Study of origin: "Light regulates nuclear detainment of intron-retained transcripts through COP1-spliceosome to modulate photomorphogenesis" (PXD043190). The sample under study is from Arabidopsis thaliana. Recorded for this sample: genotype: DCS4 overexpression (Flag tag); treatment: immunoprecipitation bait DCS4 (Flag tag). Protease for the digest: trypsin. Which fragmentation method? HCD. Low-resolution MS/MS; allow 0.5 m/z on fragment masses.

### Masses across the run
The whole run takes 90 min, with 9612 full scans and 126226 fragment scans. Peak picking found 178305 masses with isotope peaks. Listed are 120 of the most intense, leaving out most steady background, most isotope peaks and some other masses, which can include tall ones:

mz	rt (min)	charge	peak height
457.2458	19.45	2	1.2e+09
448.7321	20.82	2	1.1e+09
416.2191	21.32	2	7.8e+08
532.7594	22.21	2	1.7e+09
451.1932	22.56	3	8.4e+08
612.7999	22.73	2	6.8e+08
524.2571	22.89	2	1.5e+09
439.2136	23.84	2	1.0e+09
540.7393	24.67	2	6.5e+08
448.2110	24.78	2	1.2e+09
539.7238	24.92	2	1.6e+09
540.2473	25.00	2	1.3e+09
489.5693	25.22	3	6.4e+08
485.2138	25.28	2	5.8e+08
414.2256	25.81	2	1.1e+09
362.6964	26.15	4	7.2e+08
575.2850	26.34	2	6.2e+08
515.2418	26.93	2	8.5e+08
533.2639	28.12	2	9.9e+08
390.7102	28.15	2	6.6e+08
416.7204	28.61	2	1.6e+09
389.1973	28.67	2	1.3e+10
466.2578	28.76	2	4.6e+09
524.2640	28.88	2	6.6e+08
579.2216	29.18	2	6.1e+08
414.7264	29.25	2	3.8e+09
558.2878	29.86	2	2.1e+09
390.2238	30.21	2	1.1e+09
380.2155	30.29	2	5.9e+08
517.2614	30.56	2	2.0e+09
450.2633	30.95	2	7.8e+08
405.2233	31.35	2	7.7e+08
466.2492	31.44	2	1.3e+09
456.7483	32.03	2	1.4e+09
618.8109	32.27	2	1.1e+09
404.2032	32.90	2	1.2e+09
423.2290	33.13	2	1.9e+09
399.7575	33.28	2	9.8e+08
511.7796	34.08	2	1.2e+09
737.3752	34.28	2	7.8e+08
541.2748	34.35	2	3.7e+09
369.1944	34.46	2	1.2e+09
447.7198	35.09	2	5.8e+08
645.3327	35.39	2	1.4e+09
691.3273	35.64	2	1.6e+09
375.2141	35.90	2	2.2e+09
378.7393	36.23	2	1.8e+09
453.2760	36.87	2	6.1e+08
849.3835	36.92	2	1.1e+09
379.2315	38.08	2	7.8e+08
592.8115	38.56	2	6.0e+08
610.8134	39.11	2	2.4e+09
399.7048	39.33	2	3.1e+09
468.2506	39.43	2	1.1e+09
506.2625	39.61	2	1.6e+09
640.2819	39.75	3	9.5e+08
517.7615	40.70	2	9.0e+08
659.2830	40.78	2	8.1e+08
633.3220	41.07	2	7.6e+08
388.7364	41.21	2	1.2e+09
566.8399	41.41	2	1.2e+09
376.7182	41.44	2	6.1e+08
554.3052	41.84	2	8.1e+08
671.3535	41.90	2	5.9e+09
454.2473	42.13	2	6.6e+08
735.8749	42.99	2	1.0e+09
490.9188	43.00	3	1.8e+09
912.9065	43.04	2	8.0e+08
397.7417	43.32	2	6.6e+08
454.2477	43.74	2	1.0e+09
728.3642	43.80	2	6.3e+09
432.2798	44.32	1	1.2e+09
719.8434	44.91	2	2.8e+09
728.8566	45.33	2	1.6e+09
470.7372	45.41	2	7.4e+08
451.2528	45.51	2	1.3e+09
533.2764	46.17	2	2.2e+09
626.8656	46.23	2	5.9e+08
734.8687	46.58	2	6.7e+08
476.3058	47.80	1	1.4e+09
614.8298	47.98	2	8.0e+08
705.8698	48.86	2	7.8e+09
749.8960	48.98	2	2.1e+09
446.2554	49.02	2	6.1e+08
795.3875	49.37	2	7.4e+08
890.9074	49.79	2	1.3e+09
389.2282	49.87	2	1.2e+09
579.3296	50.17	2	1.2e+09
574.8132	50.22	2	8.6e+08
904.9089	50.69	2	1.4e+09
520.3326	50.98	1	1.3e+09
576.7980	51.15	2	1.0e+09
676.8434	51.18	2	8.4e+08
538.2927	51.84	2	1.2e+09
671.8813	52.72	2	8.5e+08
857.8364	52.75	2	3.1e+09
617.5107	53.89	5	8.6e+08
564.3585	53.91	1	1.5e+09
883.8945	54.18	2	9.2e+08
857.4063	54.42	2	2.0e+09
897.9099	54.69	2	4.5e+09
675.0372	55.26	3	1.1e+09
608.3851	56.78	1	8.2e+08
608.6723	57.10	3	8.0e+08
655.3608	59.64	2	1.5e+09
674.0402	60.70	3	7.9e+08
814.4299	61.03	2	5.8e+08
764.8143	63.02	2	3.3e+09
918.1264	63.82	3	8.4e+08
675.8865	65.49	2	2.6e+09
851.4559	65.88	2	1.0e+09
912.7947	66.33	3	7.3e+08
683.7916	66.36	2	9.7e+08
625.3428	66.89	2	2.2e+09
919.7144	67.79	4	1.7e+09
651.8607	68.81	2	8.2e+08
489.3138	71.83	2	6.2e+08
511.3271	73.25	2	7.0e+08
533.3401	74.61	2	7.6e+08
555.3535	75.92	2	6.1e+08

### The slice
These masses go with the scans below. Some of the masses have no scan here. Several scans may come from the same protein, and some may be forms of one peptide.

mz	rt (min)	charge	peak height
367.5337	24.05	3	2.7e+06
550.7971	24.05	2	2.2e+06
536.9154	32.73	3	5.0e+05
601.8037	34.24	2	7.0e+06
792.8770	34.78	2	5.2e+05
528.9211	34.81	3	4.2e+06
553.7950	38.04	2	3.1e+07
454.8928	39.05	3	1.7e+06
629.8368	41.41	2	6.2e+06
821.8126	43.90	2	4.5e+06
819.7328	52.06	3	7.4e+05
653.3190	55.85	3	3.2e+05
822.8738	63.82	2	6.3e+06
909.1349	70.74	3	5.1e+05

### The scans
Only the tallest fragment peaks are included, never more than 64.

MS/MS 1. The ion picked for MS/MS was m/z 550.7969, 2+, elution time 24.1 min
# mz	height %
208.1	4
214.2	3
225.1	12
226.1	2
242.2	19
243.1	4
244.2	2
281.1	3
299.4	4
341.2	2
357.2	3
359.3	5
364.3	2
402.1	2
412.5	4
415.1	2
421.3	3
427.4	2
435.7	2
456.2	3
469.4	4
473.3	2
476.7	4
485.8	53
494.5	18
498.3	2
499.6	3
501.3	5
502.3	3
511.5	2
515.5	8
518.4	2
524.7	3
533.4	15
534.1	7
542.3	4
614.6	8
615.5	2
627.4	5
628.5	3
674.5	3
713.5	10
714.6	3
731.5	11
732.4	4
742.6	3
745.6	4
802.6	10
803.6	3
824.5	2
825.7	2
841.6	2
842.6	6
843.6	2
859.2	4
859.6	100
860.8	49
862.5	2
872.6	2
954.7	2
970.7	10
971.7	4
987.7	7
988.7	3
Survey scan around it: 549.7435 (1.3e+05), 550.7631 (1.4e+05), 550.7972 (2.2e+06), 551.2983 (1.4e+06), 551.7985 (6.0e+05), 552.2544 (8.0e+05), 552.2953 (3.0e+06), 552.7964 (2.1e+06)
Candidate peptides:
1. LQGGMVRPDK 99%
Marked peaks: 242.2 = b2 | 299.4 = b3 | 469.4 = b5-H2O | 494.5 = y9^2 | 515.5 = y4 | 614.6 = y5 | 615.5 = y5 M+1 | 742.6 = b7 | 745.6 = y6 | 802.6 = y7 | 803.6 = y7 M+1 | 841.6 = y8-H2O | 842.6 = y8-NH3 | 843.6 = y8-NH3 M+1 | 859.6 = y8 | 860.8 = y8 M+1 | 954.7 = b9 | 970.7 = y9-NH3 | 971.7 = y9-NH3 M+1 | 987.7 = y9 | 988.7 = y9 M+1

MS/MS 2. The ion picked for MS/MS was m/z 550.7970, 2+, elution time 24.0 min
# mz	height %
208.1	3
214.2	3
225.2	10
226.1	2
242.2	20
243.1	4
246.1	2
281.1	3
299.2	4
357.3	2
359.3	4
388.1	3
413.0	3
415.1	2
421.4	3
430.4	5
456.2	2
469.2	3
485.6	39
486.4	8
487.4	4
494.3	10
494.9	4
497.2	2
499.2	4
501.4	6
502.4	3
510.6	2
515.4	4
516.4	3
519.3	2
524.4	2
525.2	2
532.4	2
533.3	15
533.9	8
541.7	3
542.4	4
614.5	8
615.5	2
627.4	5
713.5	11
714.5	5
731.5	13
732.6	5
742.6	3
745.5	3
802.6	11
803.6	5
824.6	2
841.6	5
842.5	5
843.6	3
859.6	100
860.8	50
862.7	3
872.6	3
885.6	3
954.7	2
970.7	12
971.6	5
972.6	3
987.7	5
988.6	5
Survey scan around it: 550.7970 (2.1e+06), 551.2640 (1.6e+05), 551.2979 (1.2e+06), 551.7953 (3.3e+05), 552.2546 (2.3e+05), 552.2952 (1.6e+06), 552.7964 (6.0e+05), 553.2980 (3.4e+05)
The same precursor as scan 1 and at about the same time. Shared peaks include scan 1's b9, y4, y5, y6, y7, y8, y9 and y9^2.
Candidate peptides:
1. LQGGMVRPDK 99%
Marked peaks: 214.2 = a2 | 225.2 = b2-NH3 | 242.2 = b2 | 359.3 = y3 | 485.6 = y9-H2O^2 | 487.4 = b5 | 494.3 = y9^2 | 515.4 = y4 | 614.5 = y5 | 615.5 = y5 M+1 | 742.6 = b7 | 745.5 = y6 | 802.6 = y7 | 803.6 = y7 M+1 | 841.6 = y8-H2O | 859.6 = y8 | 860.8 = y8 M+1 | 954.7 = b9 | 970.7 = y9-NH3 | 971.6 = y9-NH3 M+1 | 987.7 = y9

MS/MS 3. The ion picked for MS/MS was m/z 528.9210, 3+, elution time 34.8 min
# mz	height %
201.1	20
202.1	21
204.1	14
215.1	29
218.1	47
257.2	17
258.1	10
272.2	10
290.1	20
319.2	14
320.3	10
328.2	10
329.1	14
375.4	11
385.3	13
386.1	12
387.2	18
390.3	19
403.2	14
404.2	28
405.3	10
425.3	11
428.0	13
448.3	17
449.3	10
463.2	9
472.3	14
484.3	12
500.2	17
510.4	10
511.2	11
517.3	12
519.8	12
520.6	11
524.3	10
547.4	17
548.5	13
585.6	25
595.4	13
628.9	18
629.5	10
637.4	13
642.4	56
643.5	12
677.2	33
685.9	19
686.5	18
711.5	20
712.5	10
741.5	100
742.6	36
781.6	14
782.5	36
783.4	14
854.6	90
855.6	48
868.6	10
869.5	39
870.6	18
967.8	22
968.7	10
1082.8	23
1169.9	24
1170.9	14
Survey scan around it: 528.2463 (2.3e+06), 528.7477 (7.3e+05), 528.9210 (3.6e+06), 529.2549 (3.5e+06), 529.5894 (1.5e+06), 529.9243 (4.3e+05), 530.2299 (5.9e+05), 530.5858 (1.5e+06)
Candidate peptides:
1. DVNSSDIIVDHGDAK 99%
Marked peaks: 215.1 = b2 | 218.1 = y2 | 329.1 = b3 | 390.3 = y4 | 428.0 = y8^2 | 472.3 = b9^2 | 484.3 = y9^2 | 510.4 = y5-NH3 | 585.6 = y11^2 | 628.9 = y12^2 | 642.4 = y6 | 643.5 = y6 M+1 | 685.9 = y13^2 | 741.5 = y7 | 742.6 = y7 M+1 | 854.6 = y8 | 855.6 = y8 M+1 | 967.8 = y9 | 968.7 = y9 M+1 | 1082.8 = y10 | 1169.9 = y11 | 1170.9 = y11 M+1

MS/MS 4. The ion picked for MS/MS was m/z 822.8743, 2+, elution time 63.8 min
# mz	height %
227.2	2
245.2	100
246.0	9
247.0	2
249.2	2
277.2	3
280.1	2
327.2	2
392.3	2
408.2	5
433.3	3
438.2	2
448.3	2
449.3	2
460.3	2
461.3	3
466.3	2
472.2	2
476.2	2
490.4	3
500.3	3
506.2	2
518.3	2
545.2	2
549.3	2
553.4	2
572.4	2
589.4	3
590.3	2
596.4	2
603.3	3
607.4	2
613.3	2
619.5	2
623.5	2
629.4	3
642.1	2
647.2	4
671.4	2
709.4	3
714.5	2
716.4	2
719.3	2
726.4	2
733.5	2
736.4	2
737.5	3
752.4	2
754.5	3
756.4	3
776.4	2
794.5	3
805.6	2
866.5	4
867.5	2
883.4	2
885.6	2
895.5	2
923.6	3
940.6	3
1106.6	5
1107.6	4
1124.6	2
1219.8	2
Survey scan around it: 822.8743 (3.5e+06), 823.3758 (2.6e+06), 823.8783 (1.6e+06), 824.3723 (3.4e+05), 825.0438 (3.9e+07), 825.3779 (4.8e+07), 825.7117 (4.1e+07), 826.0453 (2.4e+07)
Candidate peptides:
1. YLDNTFEGPSLYPE 99%
Marked peaks: 227.2 = y2-H2O | 245.2 = y2 | 249.2 = a2 | 277.2 = b2 | 392.3 = b3 | 408.2 = y3 | 589.4 = b5-H2O | 607.4 = b5 | 736.4 = b6-H2O | 737.5 = b6-NH3 | 754.5 = b6 | 866.5 = b7-NH3 | 867.5 = b7-NH3 M+1 | 883.4 = b7 | 940.6 = b8 | 1106.6 = b10-H2O | 1124.6 = b10

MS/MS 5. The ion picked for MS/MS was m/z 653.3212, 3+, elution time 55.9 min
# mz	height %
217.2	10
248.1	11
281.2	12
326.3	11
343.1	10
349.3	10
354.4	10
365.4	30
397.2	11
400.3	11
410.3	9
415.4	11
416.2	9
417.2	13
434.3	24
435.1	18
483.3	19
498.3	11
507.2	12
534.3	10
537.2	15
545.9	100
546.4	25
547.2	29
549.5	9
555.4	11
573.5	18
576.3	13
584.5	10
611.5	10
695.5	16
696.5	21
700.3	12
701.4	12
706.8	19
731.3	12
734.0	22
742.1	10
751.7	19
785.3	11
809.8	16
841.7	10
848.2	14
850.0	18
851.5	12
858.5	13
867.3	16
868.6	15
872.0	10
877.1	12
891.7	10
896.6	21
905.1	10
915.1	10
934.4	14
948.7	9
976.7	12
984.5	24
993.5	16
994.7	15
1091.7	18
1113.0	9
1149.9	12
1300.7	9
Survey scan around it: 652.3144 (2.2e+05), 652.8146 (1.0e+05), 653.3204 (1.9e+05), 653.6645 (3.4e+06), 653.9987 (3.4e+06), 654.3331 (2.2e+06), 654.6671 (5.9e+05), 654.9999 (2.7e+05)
Candidate peptides:
1. PAPLDATSDPPSLFDGTTR 90%
Marked peaks: 434.3 = y4 | 483.3 = b10^2 | 545.9 = y10^2 | 549.5 = y5 | 696.5 = y6 | 896.6 = y8 | 993.5 = y9

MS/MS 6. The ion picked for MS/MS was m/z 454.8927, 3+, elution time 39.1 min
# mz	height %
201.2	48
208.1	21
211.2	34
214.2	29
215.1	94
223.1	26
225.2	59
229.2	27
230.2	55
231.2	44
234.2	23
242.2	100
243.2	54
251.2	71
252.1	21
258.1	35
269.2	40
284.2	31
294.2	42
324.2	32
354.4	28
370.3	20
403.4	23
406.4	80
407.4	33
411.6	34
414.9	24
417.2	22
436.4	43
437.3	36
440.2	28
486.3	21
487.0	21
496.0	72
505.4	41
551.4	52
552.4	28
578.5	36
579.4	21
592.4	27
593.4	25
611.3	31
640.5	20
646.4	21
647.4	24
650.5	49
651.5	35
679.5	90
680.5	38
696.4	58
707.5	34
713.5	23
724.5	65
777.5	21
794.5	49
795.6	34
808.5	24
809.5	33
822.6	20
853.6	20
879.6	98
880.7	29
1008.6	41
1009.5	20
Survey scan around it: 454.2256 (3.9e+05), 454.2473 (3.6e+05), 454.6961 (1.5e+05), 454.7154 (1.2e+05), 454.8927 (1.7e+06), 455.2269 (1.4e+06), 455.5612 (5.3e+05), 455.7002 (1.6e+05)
Candidate peptides:
1. LQLEGDDSVHLH 99%
Marked peaks: 214.2 = a2 | 242.2 = b2 | 251.2 = y2-H2O | 269.2 = y2 | 294.2 = y8^3 | 354.4 = y6^2 | 406.4 = y3 | 440.2 = y8^2 | 505.4 = y4 | 592.4 = y5 | 707.5 = y6 | 822.6 = y7 | 879.6 = y8 | 880.7 = y8 M+1 | 1008.6 = y9 | 1009.5 = y9 M+1

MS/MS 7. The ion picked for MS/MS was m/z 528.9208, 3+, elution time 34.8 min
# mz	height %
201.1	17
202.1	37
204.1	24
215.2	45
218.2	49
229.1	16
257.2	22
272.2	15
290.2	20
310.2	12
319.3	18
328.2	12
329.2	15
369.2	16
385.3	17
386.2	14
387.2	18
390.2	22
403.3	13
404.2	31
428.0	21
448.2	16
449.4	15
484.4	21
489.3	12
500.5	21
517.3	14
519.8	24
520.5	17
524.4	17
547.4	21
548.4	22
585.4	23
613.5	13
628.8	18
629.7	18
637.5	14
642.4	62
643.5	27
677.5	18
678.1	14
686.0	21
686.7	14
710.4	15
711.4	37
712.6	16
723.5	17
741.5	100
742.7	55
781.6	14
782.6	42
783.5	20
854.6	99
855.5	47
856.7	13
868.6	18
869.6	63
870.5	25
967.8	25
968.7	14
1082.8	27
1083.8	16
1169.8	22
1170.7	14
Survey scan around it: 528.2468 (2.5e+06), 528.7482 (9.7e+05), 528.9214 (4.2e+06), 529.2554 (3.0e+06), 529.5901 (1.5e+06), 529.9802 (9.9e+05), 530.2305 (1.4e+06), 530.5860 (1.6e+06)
The same precursor as scan 3 and at about the same time. Shared peaks include that scan's y8^2, y9, y9^2, y10, y11, y11^2, y12^2 and y13^2.
Candidate peptides:
1. DVNSSDIIVDHGDAK 99%
Marked peaks: 215.2 = b2 | 218.2 = y2 | 329.2 = b3 | 390.2 = y4 | 428.0 = y8^2 | 484.4 = y9^2 | 585.4 = y11^2 | 628.8 = y12^2 | 642.4 = y6 | 643.5 = y6 M+1 | 686.0 = y13^2 | 741.5 = y7 | 854.6 = y8 | 855.5 = y8 M+1 | 967.8 = y9 | 968.7 = y9 M+1 | 1082.8 = y10 | 1083.8 = y10 M+1 | 1169.8 = y11 | 1170.7 = y11 M+1

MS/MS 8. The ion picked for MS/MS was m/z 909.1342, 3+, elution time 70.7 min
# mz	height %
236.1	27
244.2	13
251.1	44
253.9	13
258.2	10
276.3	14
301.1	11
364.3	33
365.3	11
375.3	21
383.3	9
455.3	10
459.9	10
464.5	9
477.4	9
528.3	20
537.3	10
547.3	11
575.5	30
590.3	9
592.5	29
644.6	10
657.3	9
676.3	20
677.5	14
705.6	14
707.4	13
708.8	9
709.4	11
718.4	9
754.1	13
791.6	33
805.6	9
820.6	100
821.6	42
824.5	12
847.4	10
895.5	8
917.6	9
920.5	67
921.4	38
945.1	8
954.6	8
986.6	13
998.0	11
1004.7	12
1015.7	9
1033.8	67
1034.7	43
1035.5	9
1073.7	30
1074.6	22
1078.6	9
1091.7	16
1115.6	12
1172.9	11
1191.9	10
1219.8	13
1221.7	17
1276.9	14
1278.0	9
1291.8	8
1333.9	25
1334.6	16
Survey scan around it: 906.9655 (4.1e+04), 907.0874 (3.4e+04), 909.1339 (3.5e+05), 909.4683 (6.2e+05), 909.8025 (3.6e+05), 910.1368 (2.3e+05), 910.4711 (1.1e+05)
Candidate peptides:
1. LHIIDLDPSSVTTGGWLEDTSLVEK 99%
Marked peaks: 251.1 = b2 | 258.2 = y2-H2O | 276.3 = y2 | 364.3 = b3 | 365.3 = b3 M+1 | 375.3 = y3 | 477.4 = b4 | 575.5 = y5 | 592.5 = b5 | 676.3 = y6 | 705.6 = b6 | 754.1 = b15^2 | 791.6 = y7 | 820.6 = b7 | 821.6 = b7 M+1 | 847.4 = b16^2 | 917.6 = b8 | 920.5 = y8 | 921.4 = y8 M+1 | 986.6 = b9-H2O | 1004.7 = b9 | 1015.7 = y9-H2O | 1033.8 = y9 | 1034.7 = y9 M+1 | 1073.7 = b10-H2O | 1074.6 = b10-H2O M+1 | 1091.7 = b10 | 1172.9 = y22-H2O^2 or b11-H2O | 1219.8 = y10 | 1276.9 = y11 | 1278.0 = y11 M+1 | 1291.8 = b12 | 1333.9 = y12

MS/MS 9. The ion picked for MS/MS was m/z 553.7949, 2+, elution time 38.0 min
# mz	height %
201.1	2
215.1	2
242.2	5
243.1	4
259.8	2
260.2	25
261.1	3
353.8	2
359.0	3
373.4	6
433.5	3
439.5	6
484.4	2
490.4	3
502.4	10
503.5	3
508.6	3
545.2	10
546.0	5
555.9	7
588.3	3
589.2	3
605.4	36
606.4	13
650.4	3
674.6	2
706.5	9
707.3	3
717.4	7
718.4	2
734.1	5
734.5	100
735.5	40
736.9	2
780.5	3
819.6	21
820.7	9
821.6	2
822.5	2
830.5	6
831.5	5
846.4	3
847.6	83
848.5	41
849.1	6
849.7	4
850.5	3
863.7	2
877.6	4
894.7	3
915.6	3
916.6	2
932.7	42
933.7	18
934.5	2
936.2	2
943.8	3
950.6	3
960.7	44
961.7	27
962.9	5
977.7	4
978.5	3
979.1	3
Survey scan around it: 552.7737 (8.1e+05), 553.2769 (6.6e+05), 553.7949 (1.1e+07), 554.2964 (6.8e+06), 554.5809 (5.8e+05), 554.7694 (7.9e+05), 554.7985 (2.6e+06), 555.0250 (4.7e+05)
Candidate peptides:
1. REFGDELLK 99%
Marked peaks: 260.2 = y2 | 373.4 = y3 | 433.5 = b3 | 484.4 = y4-H2O | 490.4 = b4 | 502.4 = y4 | 503.5 = y4 M+1 | 545.2 = precursor-H2O^2 | 588.3 = b5-NH3 | 605.4 = b5 | 606.4 = b5 M+1 | 706.5 = a6 | 717.4 = b6-NH3 | 718.4 = b6-NH3 M+1 | 734.5 = b6 | 735.5 = b6 M+1 | 819.6 = a7 | 830.5 = b7-NH3 | 847.6 = b7 | 848.5 = b7 M+1 | 950.6 = y8 | 960.7 = b8 | 961.7 = b8 M+1

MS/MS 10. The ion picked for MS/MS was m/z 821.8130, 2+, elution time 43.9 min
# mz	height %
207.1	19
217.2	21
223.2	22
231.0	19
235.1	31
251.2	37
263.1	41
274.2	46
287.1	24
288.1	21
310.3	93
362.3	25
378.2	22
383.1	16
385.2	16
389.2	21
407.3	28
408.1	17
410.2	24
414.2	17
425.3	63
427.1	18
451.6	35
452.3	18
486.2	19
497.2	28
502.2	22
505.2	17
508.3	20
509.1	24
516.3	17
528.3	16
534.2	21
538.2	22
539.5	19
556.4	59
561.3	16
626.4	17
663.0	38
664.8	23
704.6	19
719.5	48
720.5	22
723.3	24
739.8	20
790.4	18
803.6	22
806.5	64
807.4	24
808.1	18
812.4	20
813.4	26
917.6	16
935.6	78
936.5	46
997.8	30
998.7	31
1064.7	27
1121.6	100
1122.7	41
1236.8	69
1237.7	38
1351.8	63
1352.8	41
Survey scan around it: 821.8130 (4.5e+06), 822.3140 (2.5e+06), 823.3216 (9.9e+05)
Candidate peptides:
1. GSFDDGEESYMDYK 99%
Marked peaks: 274.2 = b3-H2O | 310.3 = y2 | 389.2 = b4-H2O | 407.3 = b4 | 425.3 = y3 | 556.4 = y4 | 561.3 = b6-H2O | 719.5 = y5 | 720.5 = y5 M+1 | 806.5 = y6 | 807.4 = y6 M+1 | 917.6 = y7-H2O | 935.6 = y7 | 936.5 = y7 M+1 | 1064.7 = y8 | 1121.6 = y9 | 1122.7 = y9 M+1 | 1236.8 = y10 | 1237.7 = y10 M+1 | 1351.8 = y11 | 1352.8 = y11 M+1

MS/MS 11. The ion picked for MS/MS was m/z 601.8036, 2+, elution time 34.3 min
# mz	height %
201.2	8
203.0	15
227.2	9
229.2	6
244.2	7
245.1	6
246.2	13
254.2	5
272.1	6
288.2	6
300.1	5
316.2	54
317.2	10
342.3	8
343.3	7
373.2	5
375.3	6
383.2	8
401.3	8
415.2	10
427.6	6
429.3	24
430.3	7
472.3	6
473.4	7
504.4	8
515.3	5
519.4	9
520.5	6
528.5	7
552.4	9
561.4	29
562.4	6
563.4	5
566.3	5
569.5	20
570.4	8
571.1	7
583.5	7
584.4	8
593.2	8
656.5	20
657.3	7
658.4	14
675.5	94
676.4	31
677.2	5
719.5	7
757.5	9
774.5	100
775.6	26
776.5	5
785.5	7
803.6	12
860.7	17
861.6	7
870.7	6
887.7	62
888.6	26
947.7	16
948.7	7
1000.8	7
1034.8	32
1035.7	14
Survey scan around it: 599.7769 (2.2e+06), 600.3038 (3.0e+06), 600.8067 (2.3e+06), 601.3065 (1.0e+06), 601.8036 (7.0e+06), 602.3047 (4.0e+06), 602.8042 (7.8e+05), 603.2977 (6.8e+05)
Candidate peptides:
1. SDILVNGEEAR 99%
Marked peaks: 203.0 = b2 | 229.2 = y2-NH3 | 246.2 = y2 | 288.2 = a3 | 316.2 = b3 | 375.3 = y3 | 401.3 = a4 | 429.3 = b4 | 430.3 = b4 M+1 | 504.4 = y4 | 528.5 = b5 | 561.4 = y5 | 562.4 = y5 M+1 | 593.2 = precursor-H2O^2 | 658.4 = y6-NH3 | 675.5 = y6 | 676.4 = y6 M+1 | 757.5 = y7-NH3 | 774.5 = y7 | 775.6 = y7 M+1 | 887.7 = y8 | 888.6 = y8 M+1

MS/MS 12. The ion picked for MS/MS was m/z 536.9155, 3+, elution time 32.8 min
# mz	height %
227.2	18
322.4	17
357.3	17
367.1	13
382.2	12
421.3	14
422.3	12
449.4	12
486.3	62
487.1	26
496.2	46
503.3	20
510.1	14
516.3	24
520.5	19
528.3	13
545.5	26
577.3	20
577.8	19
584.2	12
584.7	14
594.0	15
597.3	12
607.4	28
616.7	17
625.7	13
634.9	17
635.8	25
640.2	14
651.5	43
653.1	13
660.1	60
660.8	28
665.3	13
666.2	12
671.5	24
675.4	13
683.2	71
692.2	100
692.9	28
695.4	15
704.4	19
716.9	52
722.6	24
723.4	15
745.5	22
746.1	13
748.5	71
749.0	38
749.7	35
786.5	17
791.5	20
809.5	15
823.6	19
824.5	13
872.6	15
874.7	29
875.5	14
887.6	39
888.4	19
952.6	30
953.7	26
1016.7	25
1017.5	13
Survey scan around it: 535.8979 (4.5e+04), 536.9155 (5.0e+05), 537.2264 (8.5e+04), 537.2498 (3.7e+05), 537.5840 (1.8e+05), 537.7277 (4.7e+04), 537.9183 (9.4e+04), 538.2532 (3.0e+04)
Candidate peptides:
1. LLNDHETDSYVM(ox)R 99%
Marked peaks: 322.4 = y2 | 421.3 = y3 | 634.9 = y10^2 | 671.5 = y5 | 692.2 = y11^2 | 722.6 = b6 | 748.5 = y12^2 | 786.5 = y6 | 823.6 = b7 | 824.5 = b7 M+1 | 887.6 = y7 | 888.4 = y7 M+1 | 1016.7 = y8 | 1017.5 = y8 M+1

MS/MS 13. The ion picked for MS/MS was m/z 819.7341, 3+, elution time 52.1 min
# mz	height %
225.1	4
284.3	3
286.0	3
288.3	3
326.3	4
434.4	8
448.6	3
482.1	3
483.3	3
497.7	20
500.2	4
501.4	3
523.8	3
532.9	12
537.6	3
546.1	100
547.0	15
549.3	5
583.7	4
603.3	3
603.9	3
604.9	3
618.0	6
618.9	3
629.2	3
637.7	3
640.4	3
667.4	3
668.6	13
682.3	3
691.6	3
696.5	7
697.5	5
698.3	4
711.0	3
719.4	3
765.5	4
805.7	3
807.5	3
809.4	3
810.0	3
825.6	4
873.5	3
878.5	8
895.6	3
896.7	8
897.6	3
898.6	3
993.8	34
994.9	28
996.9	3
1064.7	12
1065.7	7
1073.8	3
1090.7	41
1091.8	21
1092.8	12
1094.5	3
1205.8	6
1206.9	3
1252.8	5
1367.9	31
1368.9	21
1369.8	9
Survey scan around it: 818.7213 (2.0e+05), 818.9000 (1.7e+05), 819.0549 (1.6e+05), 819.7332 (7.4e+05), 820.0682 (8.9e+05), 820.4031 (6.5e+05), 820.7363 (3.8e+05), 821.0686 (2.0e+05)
Compared with scan 5, this peptide measures about 499.24 Da heavier. The peaks in common include scan 5's y4, y6, y8 and y10^2.
Candidate peptides:
1. VEDRPAPLDATSDPPSLFDGTTR 99%
Marked peaks: 434.4 = y4 | 497.7 = b9^2 or y9^2 | 532.9 = b10^2 | 546.1 = y10^2 | 583.7 = b11^2 | 668.6 = b6 | 696.5 = y6 | 765.5 = b7 | 878.5 = b8 or y8-H2O | 895.6 = y17^2 | 896.7 = y8 | 897.6 = y8 M+1 | 993.8 = y9 or b9 | 1064.7 = b10 | 1065.7 = b10 M+1 | 1073.8 = y10-NH3 | 1090.7 = y10 | 1205.8 = y11 | 1206.9 = y11 M+1 | 1252.8 = b12 | 1367.9 = b13 | 1368.9 = b13 M+1

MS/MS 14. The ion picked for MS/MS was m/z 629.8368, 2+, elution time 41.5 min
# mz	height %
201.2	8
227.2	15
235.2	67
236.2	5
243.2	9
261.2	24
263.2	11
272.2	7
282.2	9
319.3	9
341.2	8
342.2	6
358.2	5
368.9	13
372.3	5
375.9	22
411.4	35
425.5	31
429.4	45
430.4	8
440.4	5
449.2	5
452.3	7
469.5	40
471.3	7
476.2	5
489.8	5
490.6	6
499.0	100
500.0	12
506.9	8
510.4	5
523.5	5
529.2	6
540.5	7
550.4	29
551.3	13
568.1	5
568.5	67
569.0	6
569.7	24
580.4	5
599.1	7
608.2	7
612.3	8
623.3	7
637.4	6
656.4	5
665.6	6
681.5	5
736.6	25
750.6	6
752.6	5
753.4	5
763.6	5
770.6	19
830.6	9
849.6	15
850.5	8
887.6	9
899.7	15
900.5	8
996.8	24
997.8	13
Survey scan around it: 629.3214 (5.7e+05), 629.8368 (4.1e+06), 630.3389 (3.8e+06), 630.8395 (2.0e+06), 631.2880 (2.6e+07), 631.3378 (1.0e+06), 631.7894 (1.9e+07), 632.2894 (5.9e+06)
Candidate peptides:
1. VYPENKVPALE 99%
Marked peaks: 235.2 = a2 | 243.2 = y2-H2O | 261.2 = y2 | 263.2 = b2 | 411.4 = y4-H2O | 429.4 = y4 | 430.4 = y4 M+1 | 471.3 = b4-H2O | 499.0 = y9^2 | 510.4 = y5-H2O | 580.4 = y10^2 | 656.4 = y6 | 752.6 = y7-H2O | 770.6 = y7 | 830.6 = b7 | 899.7 = y8 | 900.5 = y8 M+1 | 996.8 = y9 | 997.8 = y9 M+1

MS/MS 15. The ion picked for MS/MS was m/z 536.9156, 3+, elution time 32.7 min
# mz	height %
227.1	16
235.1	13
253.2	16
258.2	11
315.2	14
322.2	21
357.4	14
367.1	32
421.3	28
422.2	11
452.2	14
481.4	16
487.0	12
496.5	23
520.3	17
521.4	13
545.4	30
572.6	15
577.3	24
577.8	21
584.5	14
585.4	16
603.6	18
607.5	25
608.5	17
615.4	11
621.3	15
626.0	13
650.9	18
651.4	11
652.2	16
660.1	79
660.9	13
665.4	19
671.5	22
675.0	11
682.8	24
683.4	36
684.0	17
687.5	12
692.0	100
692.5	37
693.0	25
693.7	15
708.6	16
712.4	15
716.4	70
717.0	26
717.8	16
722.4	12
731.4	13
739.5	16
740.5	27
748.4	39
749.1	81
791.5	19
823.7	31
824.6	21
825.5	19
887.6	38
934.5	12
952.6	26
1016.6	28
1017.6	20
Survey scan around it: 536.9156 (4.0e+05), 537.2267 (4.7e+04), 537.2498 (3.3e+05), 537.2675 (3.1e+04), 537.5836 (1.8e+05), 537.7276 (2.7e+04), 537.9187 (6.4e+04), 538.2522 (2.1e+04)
Same precursor as scan 12 and at about the same time. Shared peaks include that scan's b7, y2, y3, y5, y7, y8, y11^2 and y12^2.
Candidate peptides:
1. LLNDHETDSYVM(ox)R 99%
Marked peaks: 322.2 = y2 | 421.3 = y3 | 422.2 = y3 M+1 | 577.8 = y9^2 | 584.5 = y4 | 671.5 = y5 | 692.0 = y11^2 | 722.4 = b6 | 748.4 = y12^2 | 823.7 = b7 | 824.6 = b7 M+1 | 887.6 = y7 | 1016.6 = y8 | 1017.6 = y8 M+1

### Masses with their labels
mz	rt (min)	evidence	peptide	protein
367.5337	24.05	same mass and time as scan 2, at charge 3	LQGGMVRPDK	TFCB
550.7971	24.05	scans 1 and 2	LQGGMVRPDK	TFCB
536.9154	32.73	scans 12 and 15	LLNDHETDSYVM(ox)R	T18B22.90
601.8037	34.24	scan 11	SDILVNGEEAR	T18B22.90
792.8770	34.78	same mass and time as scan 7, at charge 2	DVNSSDIIVDHGDAK	T18B22.90
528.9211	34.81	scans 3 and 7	DVNSSDIIVDHGDAK	T18B22.90
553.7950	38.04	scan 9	REFGDELLK	GSTL3
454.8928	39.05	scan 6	LQLEGDDSVHLH	TFCB
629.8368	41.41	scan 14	VYPENKVPALE	GSTL3
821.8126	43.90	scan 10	GSFDDGEESYMDYK	T18B22.90
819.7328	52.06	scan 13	VEDRPAPLDATSDPPSLFDGTTR	GSTL3
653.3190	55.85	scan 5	PAPLDATSDPPSLFDGTTR	GSTL3
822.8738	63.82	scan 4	YLDNTFEGPSLYPE	GSTL3
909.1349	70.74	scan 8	LHIIDLDPSSVTTGGWLEDTSLVEK	TFCB

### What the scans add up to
- Scans 1, 2, 6 and 8: 3 peptides of Tubulin-folding cofactor B (TFCB, Q67Z52). These scans cover residues 6-17, 89-113 and 217-226 of its 243 residues.
- Scans 3, 7, 10, 11, 12 and 15: 4 peptides of Uncharacterized protein T18B22.90 (T18B22.90, Q9M1N5). These scans cover residues 682-694, 807-817, 824-837 and 865-879 of its 1176 residues.
- Scans 4, 5, 9, 13 and 14: 5 peptides of Glutathione S-transferase L3 (GSTL3, Q9LZ06). These scans cover residues 8-30, 74-84, 99-112 and 117-125 of its 235 residues.